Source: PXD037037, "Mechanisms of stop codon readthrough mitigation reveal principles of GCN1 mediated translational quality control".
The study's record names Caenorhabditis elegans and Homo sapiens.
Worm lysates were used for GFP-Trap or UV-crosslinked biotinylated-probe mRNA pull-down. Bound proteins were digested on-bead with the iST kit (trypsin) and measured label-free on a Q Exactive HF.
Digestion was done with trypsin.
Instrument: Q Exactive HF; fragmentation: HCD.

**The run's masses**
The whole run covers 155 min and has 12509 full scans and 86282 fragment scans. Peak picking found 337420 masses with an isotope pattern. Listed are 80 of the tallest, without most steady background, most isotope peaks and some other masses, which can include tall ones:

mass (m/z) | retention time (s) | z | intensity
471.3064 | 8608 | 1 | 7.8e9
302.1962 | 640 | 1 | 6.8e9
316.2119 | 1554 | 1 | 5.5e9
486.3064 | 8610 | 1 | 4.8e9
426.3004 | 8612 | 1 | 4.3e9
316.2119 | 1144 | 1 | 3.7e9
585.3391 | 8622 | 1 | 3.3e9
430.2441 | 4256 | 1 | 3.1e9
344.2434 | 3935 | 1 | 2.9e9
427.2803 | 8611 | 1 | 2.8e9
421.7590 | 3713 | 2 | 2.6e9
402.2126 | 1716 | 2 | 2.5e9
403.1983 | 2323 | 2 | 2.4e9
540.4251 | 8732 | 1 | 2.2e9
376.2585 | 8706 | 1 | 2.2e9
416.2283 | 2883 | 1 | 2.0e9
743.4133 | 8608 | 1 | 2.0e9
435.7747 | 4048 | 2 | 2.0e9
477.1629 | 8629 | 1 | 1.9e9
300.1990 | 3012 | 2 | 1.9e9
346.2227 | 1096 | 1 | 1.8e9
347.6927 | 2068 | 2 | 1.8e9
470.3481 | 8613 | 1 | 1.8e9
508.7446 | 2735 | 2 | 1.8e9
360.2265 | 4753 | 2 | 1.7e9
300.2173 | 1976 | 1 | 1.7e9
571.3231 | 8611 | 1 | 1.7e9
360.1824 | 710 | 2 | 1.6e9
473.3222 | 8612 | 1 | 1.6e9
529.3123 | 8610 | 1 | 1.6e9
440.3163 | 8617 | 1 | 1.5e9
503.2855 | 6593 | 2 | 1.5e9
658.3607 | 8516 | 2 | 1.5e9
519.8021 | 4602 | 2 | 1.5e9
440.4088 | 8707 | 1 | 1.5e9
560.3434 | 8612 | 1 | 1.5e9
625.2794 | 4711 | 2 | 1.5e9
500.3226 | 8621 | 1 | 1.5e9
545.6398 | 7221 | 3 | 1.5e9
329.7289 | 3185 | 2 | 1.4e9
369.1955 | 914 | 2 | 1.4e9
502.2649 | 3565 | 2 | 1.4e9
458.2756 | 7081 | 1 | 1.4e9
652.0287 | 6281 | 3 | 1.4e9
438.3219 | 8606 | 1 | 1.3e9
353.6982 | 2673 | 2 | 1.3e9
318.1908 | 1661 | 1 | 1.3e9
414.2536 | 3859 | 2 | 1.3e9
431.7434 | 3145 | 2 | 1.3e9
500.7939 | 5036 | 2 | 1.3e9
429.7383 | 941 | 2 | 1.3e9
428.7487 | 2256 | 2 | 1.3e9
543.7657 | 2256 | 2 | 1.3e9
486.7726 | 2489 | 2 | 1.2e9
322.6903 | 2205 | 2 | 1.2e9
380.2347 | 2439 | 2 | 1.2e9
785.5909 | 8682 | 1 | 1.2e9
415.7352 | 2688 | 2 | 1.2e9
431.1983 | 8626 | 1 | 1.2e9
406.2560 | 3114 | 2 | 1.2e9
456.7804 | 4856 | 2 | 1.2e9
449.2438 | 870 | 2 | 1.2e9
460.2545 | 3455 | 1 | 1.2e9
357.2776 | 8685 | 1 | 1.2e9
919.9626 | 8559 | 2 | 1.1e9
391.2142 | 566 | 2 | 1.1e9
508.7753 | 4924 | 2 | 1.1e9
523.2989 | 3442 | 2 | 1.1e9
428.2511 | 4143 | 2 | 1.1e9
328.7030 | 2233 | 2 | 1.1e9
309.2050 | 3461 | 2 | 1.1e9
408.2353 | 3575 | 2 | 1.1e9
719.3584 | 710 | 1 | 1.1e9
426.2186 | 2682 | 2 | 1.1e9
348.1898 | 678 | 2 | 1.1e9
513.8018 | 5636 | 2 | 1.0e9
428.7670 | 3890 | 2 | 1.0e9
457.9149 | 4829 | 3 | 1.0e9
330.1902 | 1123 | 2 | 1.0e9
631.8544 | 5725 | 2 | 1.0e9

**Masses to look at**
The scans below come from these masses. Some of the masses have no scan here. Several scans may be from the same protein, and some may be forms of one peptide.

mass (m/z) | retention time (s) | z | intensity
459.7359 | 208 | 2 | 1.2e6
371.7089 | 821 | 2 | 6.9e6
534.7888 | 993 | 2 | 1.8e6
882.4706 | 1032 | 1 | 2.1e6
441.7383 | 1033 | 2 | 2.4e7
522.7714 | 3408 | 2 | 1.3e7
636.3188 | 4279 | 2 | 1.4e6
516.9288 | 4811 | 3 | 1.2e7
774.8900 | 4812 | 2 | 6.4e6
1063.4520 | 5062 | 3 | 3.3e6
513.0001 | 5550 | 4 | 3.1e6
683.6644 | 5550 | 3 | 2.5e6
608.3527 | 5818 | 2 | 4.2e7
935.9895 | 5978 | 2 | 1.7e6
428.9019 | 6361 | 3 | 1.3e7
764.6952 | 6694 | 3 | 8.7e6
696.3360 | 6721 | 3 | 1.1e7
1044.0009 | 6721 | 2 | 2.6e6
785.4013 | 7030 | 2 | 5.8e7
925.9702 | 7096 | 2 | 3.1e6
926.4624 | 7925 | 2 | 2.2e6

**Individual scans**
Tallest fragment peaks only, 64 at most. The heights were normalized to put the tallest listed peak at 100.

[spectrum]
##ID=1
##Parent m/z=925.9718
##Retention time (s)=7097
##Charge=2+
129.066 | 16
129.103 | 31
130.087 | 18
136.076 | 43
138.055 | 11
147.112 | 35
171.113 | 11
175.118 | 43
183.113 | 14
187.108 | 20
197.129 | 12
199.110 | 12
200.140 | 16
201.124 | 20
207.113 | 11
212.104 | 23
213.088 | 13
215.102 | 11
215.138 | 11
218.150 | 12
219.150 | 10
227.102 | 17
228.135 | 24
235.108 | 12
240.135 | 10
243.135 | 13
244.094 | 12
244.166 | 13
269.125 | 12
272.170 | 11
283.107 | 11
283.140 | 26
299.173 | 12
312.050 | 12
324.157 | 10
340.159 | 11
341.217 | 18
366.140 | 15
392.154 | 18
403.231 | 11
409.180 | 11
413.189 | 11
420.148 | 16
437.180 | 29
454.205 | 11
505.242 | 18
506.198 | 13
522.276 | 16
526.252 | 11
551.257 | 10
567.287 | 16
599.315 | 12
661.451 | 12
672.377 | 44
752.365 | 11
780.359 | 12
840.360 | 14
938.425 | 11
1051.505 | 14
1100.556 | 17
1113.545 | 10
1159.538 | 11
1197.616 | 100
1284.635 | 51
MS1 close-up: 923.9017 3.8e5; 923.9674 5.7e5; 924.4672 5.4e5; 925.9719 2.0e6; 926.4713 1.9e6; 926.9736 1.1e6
Ranking:
  NGPNALSPPETTPEWIK (probable)
Fragment matches: 147.112 [y1] | 672.377 [y5] | 1100.556 [y9] | 1197.616 [y10] | 599.315 [y10++] | 1284.635 [y11] | 269.125 [b3] | 454.205 [b5] | 567.287 [b6] | 129.103 [y1-H2O] | 130.087 [y1-NH3] | 366.140 [b4-NH3] | 437.180 [b5-NH3] | 283.140 [int. PNA] | 299.173 [int. NAL] | 324.157 [int. PPE] | 526.252 [int. PPETT]

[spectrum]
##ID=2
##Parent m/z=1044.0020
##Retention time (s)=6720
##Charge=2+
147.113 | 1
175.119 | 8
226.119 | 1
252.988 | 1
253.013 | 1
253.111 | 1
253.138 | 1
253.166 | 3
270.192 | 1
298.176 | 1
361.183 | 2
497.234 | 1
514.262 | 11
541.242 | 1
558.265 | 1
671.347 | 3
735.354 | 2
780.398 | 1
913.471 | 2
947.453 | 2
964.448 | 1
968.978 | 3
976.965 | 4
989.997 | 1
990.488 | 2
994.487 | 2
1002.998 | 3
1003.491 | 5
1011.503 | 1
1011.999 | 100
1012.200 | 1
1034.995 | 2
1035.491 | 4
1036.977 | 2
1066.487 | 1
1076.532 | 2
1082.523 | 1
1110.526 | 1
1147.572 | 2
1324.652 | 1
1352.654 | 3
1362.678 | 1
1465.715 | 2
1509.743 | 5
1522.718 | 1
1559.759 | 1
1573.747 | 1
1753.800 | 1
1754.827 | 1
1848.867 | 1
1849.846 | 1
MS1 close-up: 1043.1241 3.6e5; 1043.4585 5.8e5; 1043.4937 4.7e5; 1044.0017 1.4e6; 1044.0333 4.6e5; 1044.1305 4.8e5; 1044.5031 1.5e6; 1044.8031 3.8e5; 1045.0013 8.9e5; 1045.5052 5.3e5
Ranking:
  LREDFNTAYLELGGM(ox)GER (probable)
Fragment matches: 175.119 [y1] | 361.183 [y3] | 735.354 [y7] | 1573.747 [y14] | 270.192 [b2] | 514.262 [b4] | 947.453 [b8] | 1110.526 [b9] | 1352.654 [b11] | 1465.715 [b12] | 558.265 [y6-CH4SO] | 671.347 [y7-CH4SO] | 913.471 [y9-CH4SO] | 1076.532 [y10-CH4SO] | 1147.572 [y11-CH4SO] | 1509.743 [y14-CH4SO] | 1753.800 [y16-CH4SO] | 253.166 [b2-NH3] | 497.234 [b4-NH3] | 1848.867 [b17-CH4SO] | 1082.523 [a9] | 1324.652 [a11] | 1011.999 [p-CH4SO++] | 1034.995 [p-H2O++] | 1035.491 [p-NH3++]

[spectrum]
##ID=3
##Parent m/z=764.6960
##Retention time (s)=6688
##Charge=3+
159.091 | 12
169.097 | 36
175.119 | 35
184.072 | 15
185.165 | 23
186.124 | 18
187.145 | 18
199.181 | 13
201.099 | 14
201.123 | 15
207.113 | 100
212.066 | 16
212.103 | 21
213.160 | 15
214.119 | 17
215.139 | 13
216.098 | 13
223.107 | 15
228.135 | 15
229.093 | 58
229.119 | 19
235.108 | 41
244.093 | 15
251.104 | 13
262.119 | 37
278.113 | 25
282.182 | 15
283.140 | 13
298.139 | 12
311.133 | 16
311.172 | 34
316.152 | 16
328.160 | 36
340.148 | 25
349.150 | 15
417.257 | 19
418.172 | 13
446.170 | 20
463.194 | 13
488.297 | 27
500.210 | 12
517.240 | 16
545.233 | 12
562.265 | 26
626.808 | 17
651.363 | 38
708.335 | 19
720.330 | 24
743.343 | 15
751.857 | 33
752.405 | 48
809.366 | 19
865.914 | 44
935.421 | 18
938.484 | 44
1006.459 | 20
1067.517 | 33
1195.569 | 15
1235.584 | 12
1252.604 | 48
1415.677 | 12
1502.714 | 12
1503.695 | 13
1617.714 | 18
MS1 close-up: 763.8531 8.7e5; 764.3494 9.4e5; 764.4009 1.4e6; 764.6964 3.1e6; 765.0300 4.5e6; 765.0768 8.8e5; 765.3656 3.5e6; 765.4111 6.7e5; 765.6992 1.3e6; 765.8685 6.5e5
Ranking:
  AYNNVLDSYGQEWTYANRK (secure)
Fragment matches: 417.257 [y3] | 488.297 [y4] | 651.363 [y5] | 752.405 [y6] | 938.484 [y7] | 1067.517 [y8] | 1195.569 [y9] | 1252.604 [y10] | 626.808 [y10++] | 1415.677 [y11] | 708.335 [y11++] | 1502.714 [y12] | 751.857 [y12++] | 1617.714 [y13] | 809.366 [y13++] | 865.914 [y14++] | 235.108 [b2] | 349.150 [b3] | 463.194 [b4] | 562.265 [b5] | 1235.584 [y10-NH3] | 743.343 [y12-NH3++] | 446.170 [b4-NH3] | 545.233 [b5-NH3] | 207.113 [a2] | 185.165 [int. VL-CO] | 186.124 [int. NV-CO] | 201.099 [int. NN-CO] | 201.123 [int. LD-CO] | 213.160 [int. VL] | 214.119 [int. NV] | 223.107 [int. SY-CO] | 229.093 [int. NN] | 229.119 [int. LD] | 251.104 [int. SY] | 278.113 [int. YN] | 298.139 [int. LDS-H2O] | 316.152 [int. LDS] | 328.160 [int. NNV] | 159.091 [imm(W)]

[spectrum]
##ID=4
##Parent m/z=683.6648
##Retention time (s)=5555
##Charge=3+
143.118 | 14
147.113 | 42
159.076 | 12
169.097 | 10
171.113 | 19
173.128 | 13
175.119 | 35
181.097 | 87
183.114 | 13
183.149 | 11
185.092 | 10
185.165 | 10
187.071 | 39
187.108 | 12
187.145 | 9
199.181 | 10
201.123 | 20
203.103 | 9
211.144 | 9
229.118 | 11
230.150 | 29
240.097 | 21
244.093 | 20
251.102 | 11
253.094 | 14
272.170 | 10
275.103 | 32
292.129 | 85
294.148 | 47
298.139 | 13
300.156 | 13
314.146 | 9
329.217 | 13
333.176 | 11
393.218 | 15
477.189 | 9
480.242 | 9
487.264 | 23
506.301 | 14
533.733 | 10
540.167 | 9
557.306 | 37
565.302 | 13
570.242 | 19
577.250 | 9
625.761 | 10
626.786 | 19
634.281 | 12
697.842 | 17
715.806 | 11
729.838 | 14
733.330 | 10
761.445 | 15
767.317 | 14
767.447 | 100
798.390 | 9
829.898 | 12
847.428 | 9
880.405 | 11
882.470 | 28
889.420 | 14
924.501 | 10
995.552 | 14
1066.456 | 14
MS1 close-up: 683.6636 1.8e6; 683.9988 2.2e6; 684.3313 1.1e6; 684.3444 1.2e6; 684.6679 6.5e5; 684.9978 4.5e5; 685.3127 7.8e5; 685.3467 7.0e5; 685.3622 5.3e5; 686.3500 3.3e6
Ranking:
  YQVSIHDN(deam)GDHYLLVM(ox)K (probable)
Fragment matches: 147.113 [y1] | 294.148 [y2] | 393.218 [y3] | 506.301 [y4] | 729.838 [y12++] | 829.898 [y14++] | 292.129 [b2] | 715.806 [b12++] | 230.150 [y2-CH4SO] | 329.217 [y3-CH4SO] | 697.842 [y12-CH4SO++] | 275.103 [b2-NH3] | 625.761 [b11-NH3++]

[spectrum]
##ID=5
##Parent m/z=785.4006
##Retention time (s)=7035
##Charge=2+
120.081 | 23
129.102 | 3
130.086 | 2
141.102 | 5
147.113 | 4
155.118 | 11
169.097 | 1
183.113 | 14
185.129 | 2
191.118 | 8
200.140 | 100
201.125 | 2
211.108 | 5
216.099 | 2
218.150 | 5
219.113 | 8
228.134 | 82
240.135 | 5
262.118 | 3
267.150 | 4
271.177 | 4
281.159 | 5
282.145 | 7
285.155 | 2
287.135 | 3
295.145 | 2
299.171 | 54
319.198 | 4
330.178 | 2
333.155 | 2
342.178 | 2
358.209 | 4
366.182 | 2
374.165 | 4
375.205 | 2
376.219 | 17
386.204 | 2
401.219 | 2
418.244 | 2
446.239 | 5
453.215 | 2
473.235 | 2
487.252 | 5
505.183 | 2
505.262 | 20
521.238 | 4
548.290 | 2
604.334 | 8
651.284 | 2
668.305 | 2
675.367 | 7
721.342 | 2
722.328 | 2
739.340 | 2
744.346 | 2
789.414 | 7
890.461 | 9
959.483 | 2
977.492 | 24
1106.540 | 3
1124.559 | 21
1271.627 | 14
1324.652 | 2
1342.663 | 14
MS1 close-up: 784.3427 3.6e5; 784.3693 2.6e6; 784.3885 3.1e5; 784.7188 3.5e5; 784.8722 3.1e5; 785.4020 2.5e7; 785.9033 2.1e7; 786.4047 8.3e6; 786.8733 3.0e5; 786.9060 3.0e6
Ranking:
  NIAFFSTNAVEGTAK (secure)
Fragment matches: 147.113 [y1] | 218.150 [y2] | 319.198 [y3] | 376.219 [y4] | 505.262 [y5] | 604.334 [y6] | 675.367 [y7] | 789.414 [y8] | 890.461 [y9] | 977.492 [y10] | 1124.559 [y11] | 1271.627 [y12] | 1342.663 [y13] | 228.134 [b2] | 299.171 [b3] | 446.239 [b4] | 129.102 [y1-H2O] | 130.086 [y1-NH3] | 201.125 [y2-NH3] | 358.209 [y4-H2O] | 487.252 [y5-H2O] | 386.204 [y8-H2O++] | 959.483 [y10-H2O] | 1106.540 [y11-H2O] | 1324.652 [y13-H2O] | 211.108 [b2-NH3] | 281.159 [b3-H2O] | 282.145 [b3-NH3] | 200.140 [a2] | 271.177 [a3] | 418.244 [a4] | 185.129 [int. IA] | 191.118 [int. AF-CO] | 216.099 [int. TN] | 219.113 [int. AF] | 267.150 [int. FF-CO] | 285.155 [int. NAV] | 287.135 [int. TNA] | 295.145 [int. FF] | 366.182 [int. AFF] | 374.165 [int. STNA] | 453.215 [int. AFFS] | 120.081 [imm(F)]

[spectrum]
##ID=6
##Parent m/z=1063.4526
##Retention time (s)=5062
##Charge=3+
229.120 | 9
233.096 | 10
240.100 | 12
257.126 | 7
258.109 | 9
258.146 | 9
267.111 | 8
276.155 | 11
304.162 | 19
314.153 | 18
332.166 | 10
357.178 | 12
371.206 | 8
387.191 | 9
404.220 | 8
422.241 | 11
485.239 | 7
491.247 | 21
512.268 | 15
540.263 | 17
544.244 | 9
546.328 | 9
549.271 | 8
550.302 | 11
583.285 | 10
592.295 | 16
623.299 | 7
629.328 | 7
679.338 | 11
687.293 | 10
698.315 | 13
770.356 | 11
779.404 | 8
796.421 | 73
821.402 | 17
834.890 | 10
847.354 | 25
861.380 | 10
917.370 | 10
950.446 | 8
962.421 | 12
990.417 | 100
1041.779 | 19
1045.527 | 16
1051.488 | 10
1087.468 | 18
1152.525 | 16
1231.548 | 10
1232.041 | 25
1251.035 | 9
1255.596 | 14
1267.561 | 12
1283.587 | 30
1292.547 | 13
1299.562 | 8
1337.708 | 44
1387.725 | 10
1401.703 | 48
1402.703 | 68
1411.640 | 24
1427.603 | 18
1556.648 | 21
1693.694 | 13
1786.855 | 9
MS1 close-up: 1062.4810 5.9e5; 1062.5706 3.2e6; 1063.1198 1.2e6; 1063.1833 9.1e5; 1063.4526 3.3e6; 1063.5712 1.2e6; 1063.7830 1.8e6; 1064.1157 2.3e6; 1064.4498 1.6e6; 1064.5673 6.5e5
Ranking:
  MTVAHM(ox)WYDETIHEC(cam)DTTETQTSQEK selected as M+1 (secure)
Fragment matches: 276.155 [y2] | 404.220 [y3] | 491.247 [y4] | 592.295 [y5] | 821.402 [y7] | 950.446 [y8] | 1051.488 [y9] | 1152.525 [y10] | 1267.561 [y11] | 1427.603 [y12] | 1556.648 [y13] | 1693.694 [y14] | 847.354 [y14++] | 1251.035 [y20++] | 233.096 [b2] | 332.166 [b3] | 540.263 [b5] | 687.293 [b6] | 258.146 [y2-H2O] | 387.191 [y3-NH3] | 314.153 [b3-H2O] | 623.299 [b6-CH4SO] | 1087.468 [b9-CH4SO] | 512.268 [a5] | 1041.779 [p-CH4SO+++]

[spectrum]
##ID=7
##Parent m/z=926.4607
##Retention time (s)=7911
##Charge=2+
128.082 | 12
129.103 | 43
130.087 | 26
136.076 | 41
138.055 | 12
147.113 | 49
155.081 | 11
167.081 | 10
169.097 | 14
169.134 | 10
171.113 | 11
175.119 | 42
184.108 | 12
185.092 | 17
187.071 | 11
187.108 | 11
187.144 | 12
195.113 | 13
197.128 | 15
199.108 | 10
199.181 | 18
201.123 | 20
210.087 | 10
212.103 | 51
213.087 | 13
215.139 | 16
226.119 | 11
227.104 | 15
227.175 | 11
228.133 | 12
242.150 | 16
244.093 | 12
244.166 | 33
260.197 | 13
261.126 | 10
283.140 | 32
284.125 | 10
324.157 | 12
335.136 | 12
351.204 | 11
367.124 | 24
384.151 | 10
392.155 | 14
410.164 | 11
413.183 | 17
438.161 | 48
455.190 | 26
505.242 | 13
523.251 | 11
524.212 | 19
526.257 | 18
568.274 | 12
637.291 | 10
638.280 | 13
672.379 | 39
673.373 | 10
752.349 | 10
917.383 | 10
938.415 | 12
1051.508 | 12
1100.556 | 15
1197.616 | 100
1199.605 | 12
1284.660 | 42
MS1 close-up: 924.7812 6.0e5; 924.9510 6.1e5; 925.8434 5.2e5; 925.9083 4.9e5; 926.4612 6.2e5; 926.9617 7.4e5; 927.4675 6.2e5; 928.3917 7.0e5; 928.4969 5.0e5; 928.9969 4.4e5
Compared with scan 1, this peptide measures about 0.98 Da heavier. The peaks in common include scan 1's y1, y5, y9, y10 and y11. Shifted by that mass: scan 1's b5 to 455.190, b6 to 568.274.
Ranking:
  N(deam)GPNALSPPETTPEWIK (favoured)
  NGPN(deam)ALSPPETTPEWIK (outside chance)
Fragment matches, taking the likeliest candidate: 147.113 [y1] | 260.197 [y2] | 672.379 [y5] | 1100.556 [y9] | 1197.616 [y10] | 1284.660 [y11] | 384.151 [b4] | 455.190 [b5] | 568.274 [b6] | 752.349 [b8] | 129.103 [y1-H2O] | 130.087 [y1-NH3] | 367.124 [b4-NH3] | 438.161 [b5-NH3] | 637.291 [b7-H2O] | 638.280 [b7-NH3] | 283.140 [int. PNA] | 324.157 [int. PPE] | 413.183 [int. PEW]

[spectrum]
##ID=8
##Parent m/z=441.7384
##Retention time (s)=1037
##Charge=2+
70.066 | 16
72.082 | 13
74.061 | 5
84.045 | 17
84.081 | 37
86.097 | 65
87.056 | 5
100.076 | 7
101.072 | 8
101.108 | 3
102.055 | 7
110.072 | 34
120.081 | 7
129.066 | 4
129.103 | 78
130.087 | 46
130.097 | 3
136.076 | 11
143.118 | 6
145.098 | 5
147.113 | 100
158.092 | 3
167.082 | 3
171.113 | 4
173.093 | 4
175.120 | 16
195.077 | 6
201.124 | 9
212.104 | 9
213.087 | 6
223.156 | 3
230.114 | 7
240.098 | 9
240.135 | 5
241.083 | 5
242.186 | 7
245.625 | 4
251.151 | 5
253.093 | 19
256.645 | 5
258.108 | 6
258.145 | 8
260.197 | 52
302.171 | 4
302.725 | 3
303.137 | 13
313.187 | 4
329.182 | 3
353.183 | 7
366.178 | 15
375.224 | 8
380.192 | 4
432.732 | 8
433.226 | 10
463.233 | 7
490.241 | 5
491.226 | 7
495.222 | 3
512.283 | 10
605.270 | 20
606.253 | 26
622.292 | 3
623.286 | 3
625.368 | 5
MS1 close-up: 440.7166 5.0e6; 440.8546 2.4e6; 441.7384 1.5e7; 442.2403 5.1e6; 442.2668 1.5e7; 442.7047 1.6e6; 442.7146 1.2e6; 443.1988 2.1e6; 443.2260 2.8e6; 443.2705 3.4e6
Ranking:
  QELHDLK (probable)
Fragment matches: 147.113 [y1] | 260.197 [y2] | 375.224 [y3] | 512.283 [y4] | 256.645 [y4++] | 625.368 [y5] | 313.187 [y5++] | 258.108 [b2] | 129.103 [y1-H2O] | 130.087 [y1-NH3] | 242.186 [y2-H2O] | 240.098 [b2-H2O] | 241.083 [b2-NH3] | 353.183 [b3-H2O] | 490.241 [b4-H2O] | 491.226 [b4-NH3] | 245.625 [b4-H2O++] | 605.270 [b5-H2O] | 606.253 [b5-NH3] | 303.137 [b5-H2O++] | 101.072 [a1] | 230.114 [a2] | 432.732 [p-H2O++] | 433.226 [p-NH3++] | 223.156 [int. LH-CO] | 251.151 [int. LH] | 253.093 [int. HD] | 366.178 [int. LHD] | 380.192 [int. ELH] | 495.222 [int. ELHD] | 84.045 [imm(E-H2O)] | 84.081 [imm(K-NH3)] | 86.097 [imm(L/I)] | 101.108 [imm(K)] | 102.055 [imm(E)] | 110.072 [imm(H)]

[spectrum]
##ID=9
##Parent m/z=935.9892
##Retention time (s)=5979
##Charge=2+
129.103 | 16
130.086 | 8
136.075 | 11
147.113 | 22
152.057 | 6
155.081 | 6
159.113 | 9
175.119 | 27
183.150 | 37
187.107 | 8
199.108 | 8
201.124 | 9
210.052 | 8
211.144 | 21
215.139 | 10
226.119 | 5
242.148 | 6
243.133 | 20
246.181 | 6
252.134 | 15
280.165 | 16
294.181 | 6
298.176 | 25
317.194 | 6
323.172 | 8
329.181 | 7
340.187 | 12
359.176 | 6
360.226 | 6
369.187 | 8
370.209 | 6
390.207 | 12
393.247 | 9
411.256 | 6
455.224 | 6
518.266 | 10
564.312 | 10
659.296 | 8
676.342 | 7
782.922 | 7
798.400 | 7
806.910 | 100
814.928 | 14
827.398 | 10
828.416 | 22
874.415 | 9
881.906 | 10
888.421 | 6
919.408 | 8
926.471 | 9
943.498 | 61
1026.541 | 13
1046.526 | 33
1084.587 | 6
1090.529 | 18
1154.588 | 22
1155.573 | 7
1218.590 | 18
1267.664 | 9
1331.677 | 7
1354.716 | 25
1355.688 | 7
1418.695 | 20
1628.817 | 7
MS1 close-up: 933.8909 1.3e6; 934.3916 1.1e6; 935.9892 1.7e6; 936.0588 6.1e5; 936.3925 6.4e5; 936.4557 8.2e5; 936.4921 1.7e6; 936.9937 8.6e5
Ranking:
  IEPISIQM(ox)PNTLQSQR (secure)
Fragment matches: 175.119 [y1] | 390.207 [y3] | 518.266 [y4] | 943.498 [y8] | 1090.529 [y9] | 1218.590 [y10] | 1331.677 [y11] | 1418.695 [y12] | 1628.817 [y14] | 814.928 [y14++] | 243.133 [b2] | 340.187 [b3] | 828.416 [y7-H2O] | 926.471 [y8-NH3] | 1154.588 [y10-CH4SO] | 782.922 [y14-CH4SO++] | 215.139 [a2] | 280.165 [int. PIS-H2O] | 298.176 [int. PIS] | 329.181 [int. SIQ]

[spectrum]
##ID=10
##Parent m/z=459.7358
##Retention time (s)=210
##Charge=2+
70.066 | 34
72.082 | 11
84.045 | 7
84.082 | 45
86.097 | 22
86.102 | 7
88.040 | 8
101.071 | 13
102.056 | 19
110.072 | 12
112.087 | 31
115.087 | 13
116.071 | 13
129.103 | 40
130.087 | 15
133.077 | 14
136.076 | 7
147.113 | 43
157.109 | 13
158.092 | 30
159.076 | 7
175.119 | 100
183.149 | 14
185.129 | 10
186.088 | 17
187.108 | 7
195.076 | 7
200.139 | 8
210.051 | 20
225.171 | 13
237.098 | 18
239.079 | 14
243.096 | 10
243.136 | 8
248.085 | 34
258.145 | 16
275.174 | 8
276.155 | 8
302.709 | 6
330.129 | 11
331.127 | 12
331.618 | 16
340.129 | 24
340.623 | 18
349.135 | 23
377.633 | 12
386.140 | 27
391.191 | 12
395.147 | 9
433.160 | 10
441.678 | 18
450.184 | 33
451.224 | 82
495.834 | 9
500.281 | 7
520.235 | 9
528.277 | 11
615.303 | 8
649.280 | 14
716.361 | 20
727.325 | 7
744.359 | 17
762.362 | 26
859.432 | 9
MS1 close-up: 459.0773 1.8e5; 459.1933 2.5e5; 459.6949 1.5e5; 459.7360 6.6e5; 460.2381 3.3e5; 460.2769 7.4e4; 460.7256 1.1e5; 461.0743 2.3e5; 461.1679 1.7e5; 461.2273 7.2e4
Ranking:
  RLEESER (secure)
Fragment matches: 175.119 [y1] | 391.191 [y3] | 520.235 [y4] | 649.280 [y5] | 762.362 [y6] | 528.277 [b4] | 615.303 [b5] | 744.359 [b6] | 157.109 [y1-H2O] | 158.092 [y1-NH3] | 727.325 [b6-NH3] | 500.281 [a4] | 716.361 [a6] | 451.224 [p-NH3++] | 84.045 [imm(E-H2O)] | 86.097 [imm(L/I)] | 102.056 [imm(E)] | 112.087 [imm(R-NH3)]

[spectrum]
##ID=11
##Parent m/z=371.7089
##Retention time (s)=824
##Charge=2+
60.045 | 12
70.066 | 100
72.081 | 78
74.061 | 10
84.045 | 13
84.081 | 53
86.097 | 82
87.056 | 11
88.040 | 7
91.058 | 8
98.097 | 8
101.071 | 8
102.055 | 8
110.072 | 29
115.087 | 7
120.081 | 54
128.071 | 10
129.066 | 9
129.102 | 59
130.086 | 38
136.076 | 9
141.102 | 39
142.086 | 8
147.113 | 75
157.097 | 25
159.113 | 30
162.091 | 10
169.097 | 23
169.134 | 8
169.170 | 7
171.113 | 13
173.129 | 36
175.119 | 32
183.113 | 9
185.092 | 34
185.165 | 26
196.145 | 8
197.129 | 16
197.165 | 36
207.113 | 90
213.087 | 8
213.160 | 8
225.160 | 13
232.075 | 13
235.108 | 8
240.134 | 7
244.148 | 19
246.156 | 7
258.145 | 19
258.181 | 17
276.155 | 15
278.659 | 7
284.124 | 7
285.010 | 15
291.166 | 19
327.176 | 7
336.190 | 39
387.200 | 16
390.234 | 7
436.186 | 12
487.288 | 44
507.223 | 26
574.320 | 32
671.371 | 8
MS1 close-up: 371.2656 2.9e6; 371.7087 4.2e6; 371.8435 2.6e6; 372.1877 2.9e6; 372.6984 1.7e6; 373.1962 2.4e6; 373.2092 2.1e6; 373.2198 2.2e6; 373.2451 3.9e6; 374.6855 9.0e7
Ranking:
  APSPVGSK (secure)
Fragment matches: 147.113 [y1] | 291.166 [y3] | 390.234 [y4] | 487.288 [y5] | 244.148 [y5++] | 574.320 [y6] | 671.371 [y7] | 336.190 [y7++] | 169.097 [b2] | 129.102 [y1-H2O] | 130.086 [y1-NH3] | 278.659 [y6-H2O++] | 141.102 [a2] | 60.045 [imm(S)] | 70.066 [imm(P)] | 72.081 [imm(V)] | 84.081 [imm(K-NH3)]

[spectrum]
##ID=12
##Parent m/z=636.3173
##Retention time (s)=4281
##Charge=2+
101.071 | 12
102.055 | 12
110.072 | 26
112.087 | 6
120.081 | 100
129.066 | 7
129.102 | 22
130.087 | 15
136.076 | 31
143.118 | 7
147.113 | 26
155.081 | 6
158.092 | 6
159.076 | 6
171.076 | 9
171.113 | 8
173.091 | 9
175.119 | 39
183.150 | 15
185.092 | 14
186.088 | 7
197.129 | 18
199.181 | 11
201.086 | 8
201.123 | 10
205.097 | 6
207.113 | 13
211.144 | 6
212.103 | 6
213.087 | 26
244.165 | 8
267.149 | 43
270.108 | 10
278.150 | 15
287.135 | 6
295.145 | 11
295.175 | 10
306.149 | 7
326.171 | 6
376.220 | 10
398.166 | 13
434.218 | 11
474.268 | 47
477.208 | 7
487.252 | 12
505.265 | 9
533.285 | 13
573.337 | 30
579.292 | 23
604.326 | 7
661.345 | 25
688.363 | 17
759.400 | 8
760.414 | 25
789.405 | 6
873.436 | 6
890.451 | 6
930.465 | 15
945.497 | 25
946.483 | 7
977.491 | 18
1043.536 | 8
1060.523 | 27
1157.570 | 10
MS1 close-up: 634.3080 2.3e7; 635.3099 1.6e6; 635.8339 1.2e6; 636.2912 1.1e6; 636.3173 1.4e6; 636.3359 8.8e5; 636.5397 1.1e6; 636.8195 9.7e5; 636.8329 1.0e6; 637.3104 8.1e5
Against scan 5, this peptide measures about 298.17 Da lighter. Shared peaks include that scan's y1, y4, y5, y6, y8, y9 and y10.
Ranking:
  FFSTNAVEGTAK (secure)
Fragment matches: 147.113 [y1] | 376.220 [y4] | 505.265 [y5] | 604.326 [y6] | 789.405 [y8] | 890.451 [y9] | 977.491 [y10] | 295.145 [b2] | 129.102 [y1-H2O] | 130.087 [y1-NH3] | 201.123 [y2-NH3] | 487.252 [y5-H2O] | 873.436 [y9-NH3] | 267.149 [a2] | 287.135 [int. TNA] | 102.055 [imm(E)] | 120.081 [imm(F)]

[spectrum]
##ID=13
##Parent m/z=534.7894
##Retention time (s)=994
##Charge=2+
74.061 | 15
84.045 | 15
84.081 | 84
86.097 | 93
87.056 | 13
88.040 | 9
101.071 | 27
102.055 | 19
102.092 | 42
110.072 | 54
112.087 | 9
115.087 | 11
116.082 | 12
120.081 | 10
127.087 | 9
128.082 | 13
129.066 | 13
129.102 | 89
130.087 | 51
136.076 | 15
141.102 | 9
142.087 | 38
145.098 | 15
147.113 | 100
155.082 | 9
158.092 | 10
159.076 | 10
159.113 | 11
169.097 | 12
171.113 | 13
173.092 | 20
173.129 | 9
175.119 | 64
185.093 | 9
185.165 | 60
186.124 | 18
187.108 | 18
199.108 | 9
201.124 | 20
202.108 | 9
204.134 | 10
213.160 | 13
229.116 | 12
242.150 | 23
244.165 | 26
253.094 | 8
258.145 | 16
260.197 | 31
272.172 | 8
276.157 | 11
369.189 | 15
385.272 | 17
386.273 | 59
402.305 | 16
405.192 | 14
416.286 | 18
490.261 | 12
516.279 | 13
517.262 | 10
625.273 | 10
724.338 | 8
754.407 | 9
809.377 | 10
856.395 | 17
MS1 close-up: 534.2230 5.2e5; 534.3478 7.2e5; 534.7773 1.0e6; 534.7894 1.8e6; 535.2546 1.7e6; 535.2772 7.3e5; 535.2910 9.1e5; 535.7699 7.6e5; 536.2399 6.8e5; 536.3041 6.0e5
Ranking: no reliable match

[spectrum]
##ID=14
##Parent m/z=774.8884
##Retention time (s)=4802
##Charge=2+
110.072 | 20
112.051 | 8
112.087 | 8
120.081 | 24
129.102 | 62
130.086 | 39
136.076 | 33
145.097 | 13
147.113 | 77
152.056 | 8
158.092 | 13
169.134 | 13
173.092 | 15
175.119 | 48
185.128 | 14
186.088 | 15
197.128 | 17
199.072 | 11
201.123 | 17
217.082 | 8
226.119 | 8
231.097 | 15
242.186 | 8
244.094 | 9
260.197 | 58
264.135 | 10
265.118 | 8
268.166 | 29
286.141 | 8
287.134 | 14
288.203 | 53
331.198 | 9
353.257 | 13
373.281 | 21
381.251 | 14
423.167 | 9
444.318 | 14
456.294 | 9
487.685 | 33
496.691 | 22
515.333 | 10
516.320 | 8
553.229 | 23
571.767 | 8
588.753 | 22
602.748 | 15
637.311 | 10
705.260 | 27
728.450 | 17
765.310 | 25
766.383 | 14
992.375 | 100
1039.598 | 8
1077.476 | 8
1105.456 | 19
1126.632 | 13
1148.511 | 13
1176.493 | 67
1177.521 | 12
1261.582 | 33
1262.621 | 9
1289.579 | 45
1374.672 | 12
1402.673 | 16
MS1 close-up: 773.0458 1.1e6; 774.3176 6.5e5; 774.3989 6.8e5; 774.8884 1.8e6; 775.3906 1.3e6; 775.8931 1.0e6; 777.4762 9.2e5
Ranking:
  RDC(cam)TGDASEIALLK (probable)
Fragment matches: 147.113 [y1] | 260.197 [y2] | 373.281 [y3] | 444.318 [y4] | 705.260 [b6] | 992.375 [b9] | 496.691 [b9++] | 1105.456 [b10] | 553.229 [b10++] | 1176.493 [b11] | 588.753 [b11++] | 1289.579 [b12] | 1402.673 [b13] | 129.102 [y1-H2O] | 130.086 [y1-NH3] | 242.186 [y2-H2O] | 423.167 [b8-H2O++] | 487.685 [b9-H2O++] | 1261.582 [a12] | 1374.672 [a13] | 185.128 [int. IA] | 199.072 [int. SE-H2O] | 217.082 [int. SE] | 244.094 [int. GDA] | 112.087 [imm(R-NH3)]

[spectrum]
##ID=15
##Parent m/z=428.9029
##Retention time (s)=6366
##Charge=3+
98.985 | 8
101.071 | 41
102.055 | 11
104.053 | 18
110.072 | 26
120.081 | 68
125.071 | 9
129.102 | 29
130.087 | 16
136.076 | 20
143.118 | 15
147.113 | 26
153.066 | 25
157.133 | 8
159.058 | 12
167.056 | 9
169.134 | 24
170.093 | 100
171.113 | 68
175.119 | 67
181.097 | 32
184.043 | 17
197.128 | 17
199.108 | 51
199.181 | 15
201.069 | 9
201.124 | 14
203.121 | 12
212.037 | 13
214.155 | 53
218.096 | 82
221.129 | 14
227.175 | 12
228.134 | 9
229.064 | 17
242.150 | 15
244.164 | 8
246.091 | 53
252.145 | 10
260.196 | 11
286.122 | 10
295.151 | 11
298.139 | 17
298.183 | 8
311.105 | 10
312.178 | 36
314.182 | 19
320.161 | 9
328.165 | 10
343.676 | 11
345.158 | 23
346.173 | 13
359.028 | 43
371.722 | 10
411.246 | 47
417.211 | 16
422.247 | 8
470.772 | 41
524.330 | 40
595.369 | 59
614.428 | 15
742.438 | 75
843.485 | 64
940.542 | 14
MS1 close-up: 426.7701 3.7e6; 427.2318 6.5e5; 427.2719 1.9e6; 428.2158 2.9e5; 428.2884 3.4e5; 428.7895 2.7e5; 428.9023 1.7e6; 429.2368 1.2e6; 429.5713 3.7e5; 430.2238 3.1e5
Ranking:
  NMVPTFALVHR (secure)
Fragment matches: 175.119 [y1] | 312.178 [y2] | 411.246 [y3] | 524.330 [y4] | 595.369 [y5] | 742.438 [y6] | 371.722 [y6++] | 843.485 [y7] | 422.247 [y7++] | 940.542 [y8] | 470.772 [y8++] | 314.182 [y8+++] | 246.091 [b2] | 345.158 [b3] | 295.151 [y2-NH3] | 229.064 [b2-NH3] | 218.096 [a2] | 169.134 [int. VP-CO] | 171.113 [int. PT-CO] | 181.097 [int. PT-H2O] | 197.128 [int. VP] | 199.108 [int. PT] | 320.161 [int. TFA] | 417.211 [int. PTFA] | 104.053 [imm(M)] | 110.072 [imm(H)] | 120.081 [imm(F)]

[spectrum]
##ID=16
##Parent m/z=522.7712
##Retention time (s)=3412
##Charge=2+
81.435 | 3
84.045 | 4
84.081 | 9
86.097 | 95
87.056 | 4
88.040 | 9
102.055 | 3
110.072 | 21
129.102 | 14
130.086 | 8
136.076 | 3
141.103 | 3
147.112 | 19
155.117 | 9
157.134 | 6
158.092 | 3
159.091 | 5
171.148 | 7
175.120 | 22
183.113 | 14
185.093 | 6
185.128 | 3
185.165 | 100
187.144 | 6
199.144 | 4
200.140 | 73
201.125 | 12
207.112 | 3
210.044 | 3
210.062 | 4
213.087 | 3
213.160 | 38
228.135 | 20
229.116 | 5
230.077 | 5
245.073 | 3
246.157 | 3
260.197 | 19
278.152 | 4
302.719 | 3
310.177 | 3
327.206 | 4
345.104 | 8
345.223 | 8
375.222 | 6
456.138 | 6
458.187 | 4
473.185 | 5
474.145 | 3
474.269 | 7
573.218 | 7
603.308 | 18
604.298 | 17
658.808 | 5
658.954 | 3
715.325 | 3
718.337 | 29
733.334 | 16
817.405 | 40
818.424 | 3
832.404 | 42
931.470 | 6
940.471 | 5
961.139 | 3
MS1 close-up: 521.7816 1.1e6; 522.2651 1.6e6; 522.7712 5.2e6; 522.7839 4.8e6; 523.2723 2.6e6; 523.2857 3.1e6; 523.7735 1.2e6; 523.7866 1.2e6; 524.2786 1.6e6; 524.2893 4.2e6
Ranking:
  NLVDEEVAR (secure)
Fragment matches: 175.120 [y1] | 246.157 [y2] | 345.223 [y3] | 474.269 [y4] | 603.308 [y5] | 718.337 [y6] | 817.405 [y7] | 228.135 [b2] | 327.206 [b3] | 158.092 [y1-NH3] | 310.177 [b3-NH3] | 87.056 [a1] | 200.140 [a2] | 473.185 [int. VDEE] | 84.045 [imm(E-H2O)] | 86.097 [imm(L/I)] | 88.040 [imm(D)] | 102.055 [imm(E)]
Probably mixed in: LVVENDDLK, 2+, precursor 522.78. Ions: 147.112 [y1] | 213.160 [b2] | 260.197 [y2] | 375.222 [y3] | 604.298 [y5] | 733.334 [y6] | 832.404 [y7] | 931.470 [y8]

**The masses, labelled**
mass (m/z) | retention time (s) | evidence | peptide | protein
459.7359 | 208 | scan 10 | RLEESER | allo-1
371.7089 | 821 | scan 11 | APSPVGSK | allo-1
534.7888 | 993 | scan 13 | unlabelled | -
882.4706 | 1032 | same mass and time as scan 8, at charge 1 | QELHDLK | eat-6
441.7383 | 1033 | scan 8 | QELHDLK | eat-6
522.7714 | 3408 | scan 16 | NLVDEEVAR | allo-1
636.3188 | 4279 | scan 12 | FFSTNAVEGTAK | eat-6
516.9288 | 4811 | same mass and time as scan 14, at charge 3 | RDC(cam)TGDASEIALLK | eat-6
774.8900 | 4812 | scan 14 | RDC(cam)TGDASEIALLK | eat-6
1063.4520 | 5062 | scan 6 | MTVAHM(ox)WYDETIHEC(cam)DTTETQTSQEK selected as M+1 | eat-6
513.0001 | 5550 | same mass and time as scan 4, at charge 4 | YQVSIHDN(deam)GDHYLLVM(ox)K | eat-6
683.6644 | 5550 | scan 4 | YQVSIHDN(deam)GDHYLLVM(ox)K | eat-6
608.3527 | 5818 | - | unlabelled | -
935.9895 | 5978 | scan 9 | IEPISIQM(ox)PNTLQSQR | allo-1
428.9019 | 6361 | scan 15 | NMVPTFALVHR | eat-6
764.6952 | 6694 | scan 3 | AYNNVLDSYGQEWTYANRK | eat-6
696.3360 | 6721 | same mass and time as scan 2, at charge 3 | LREDFNTAYLELGGM(ox)GER | eat-6
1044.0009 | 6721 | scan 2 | LREDFNTAYLELGGM(ox)GER | eat-6
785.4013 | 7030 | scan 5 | NIAFFSTNAVEGTAK | eat-6
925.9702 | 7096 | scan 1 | NGPNALSPPETTPEWIK | eat-6
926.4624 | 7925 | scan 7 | N(deam)GPNALSPPETTPEWIK (site uncertain) | eat-6

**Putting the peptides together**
- Scans 1, 2, 3, 4, 5, 6, 7, 8, 12, 14 and 15: 10 peptides of Sodium/potassium-transporting ATPase subunit alpha (eat-6, P90735). These scans cover residues 8-14, 53-69, 141-151, 219-233, 364-389, 422-435, 465-481, 507-524 and 867-885 of its 996 residues.
- Scans 9, 10, 11 and 16: 4 peptides of Allophagy receptor allo-1 (allo-1, Q9U389). These scans cover residues 38-61 and 264-279 of its 402 residues.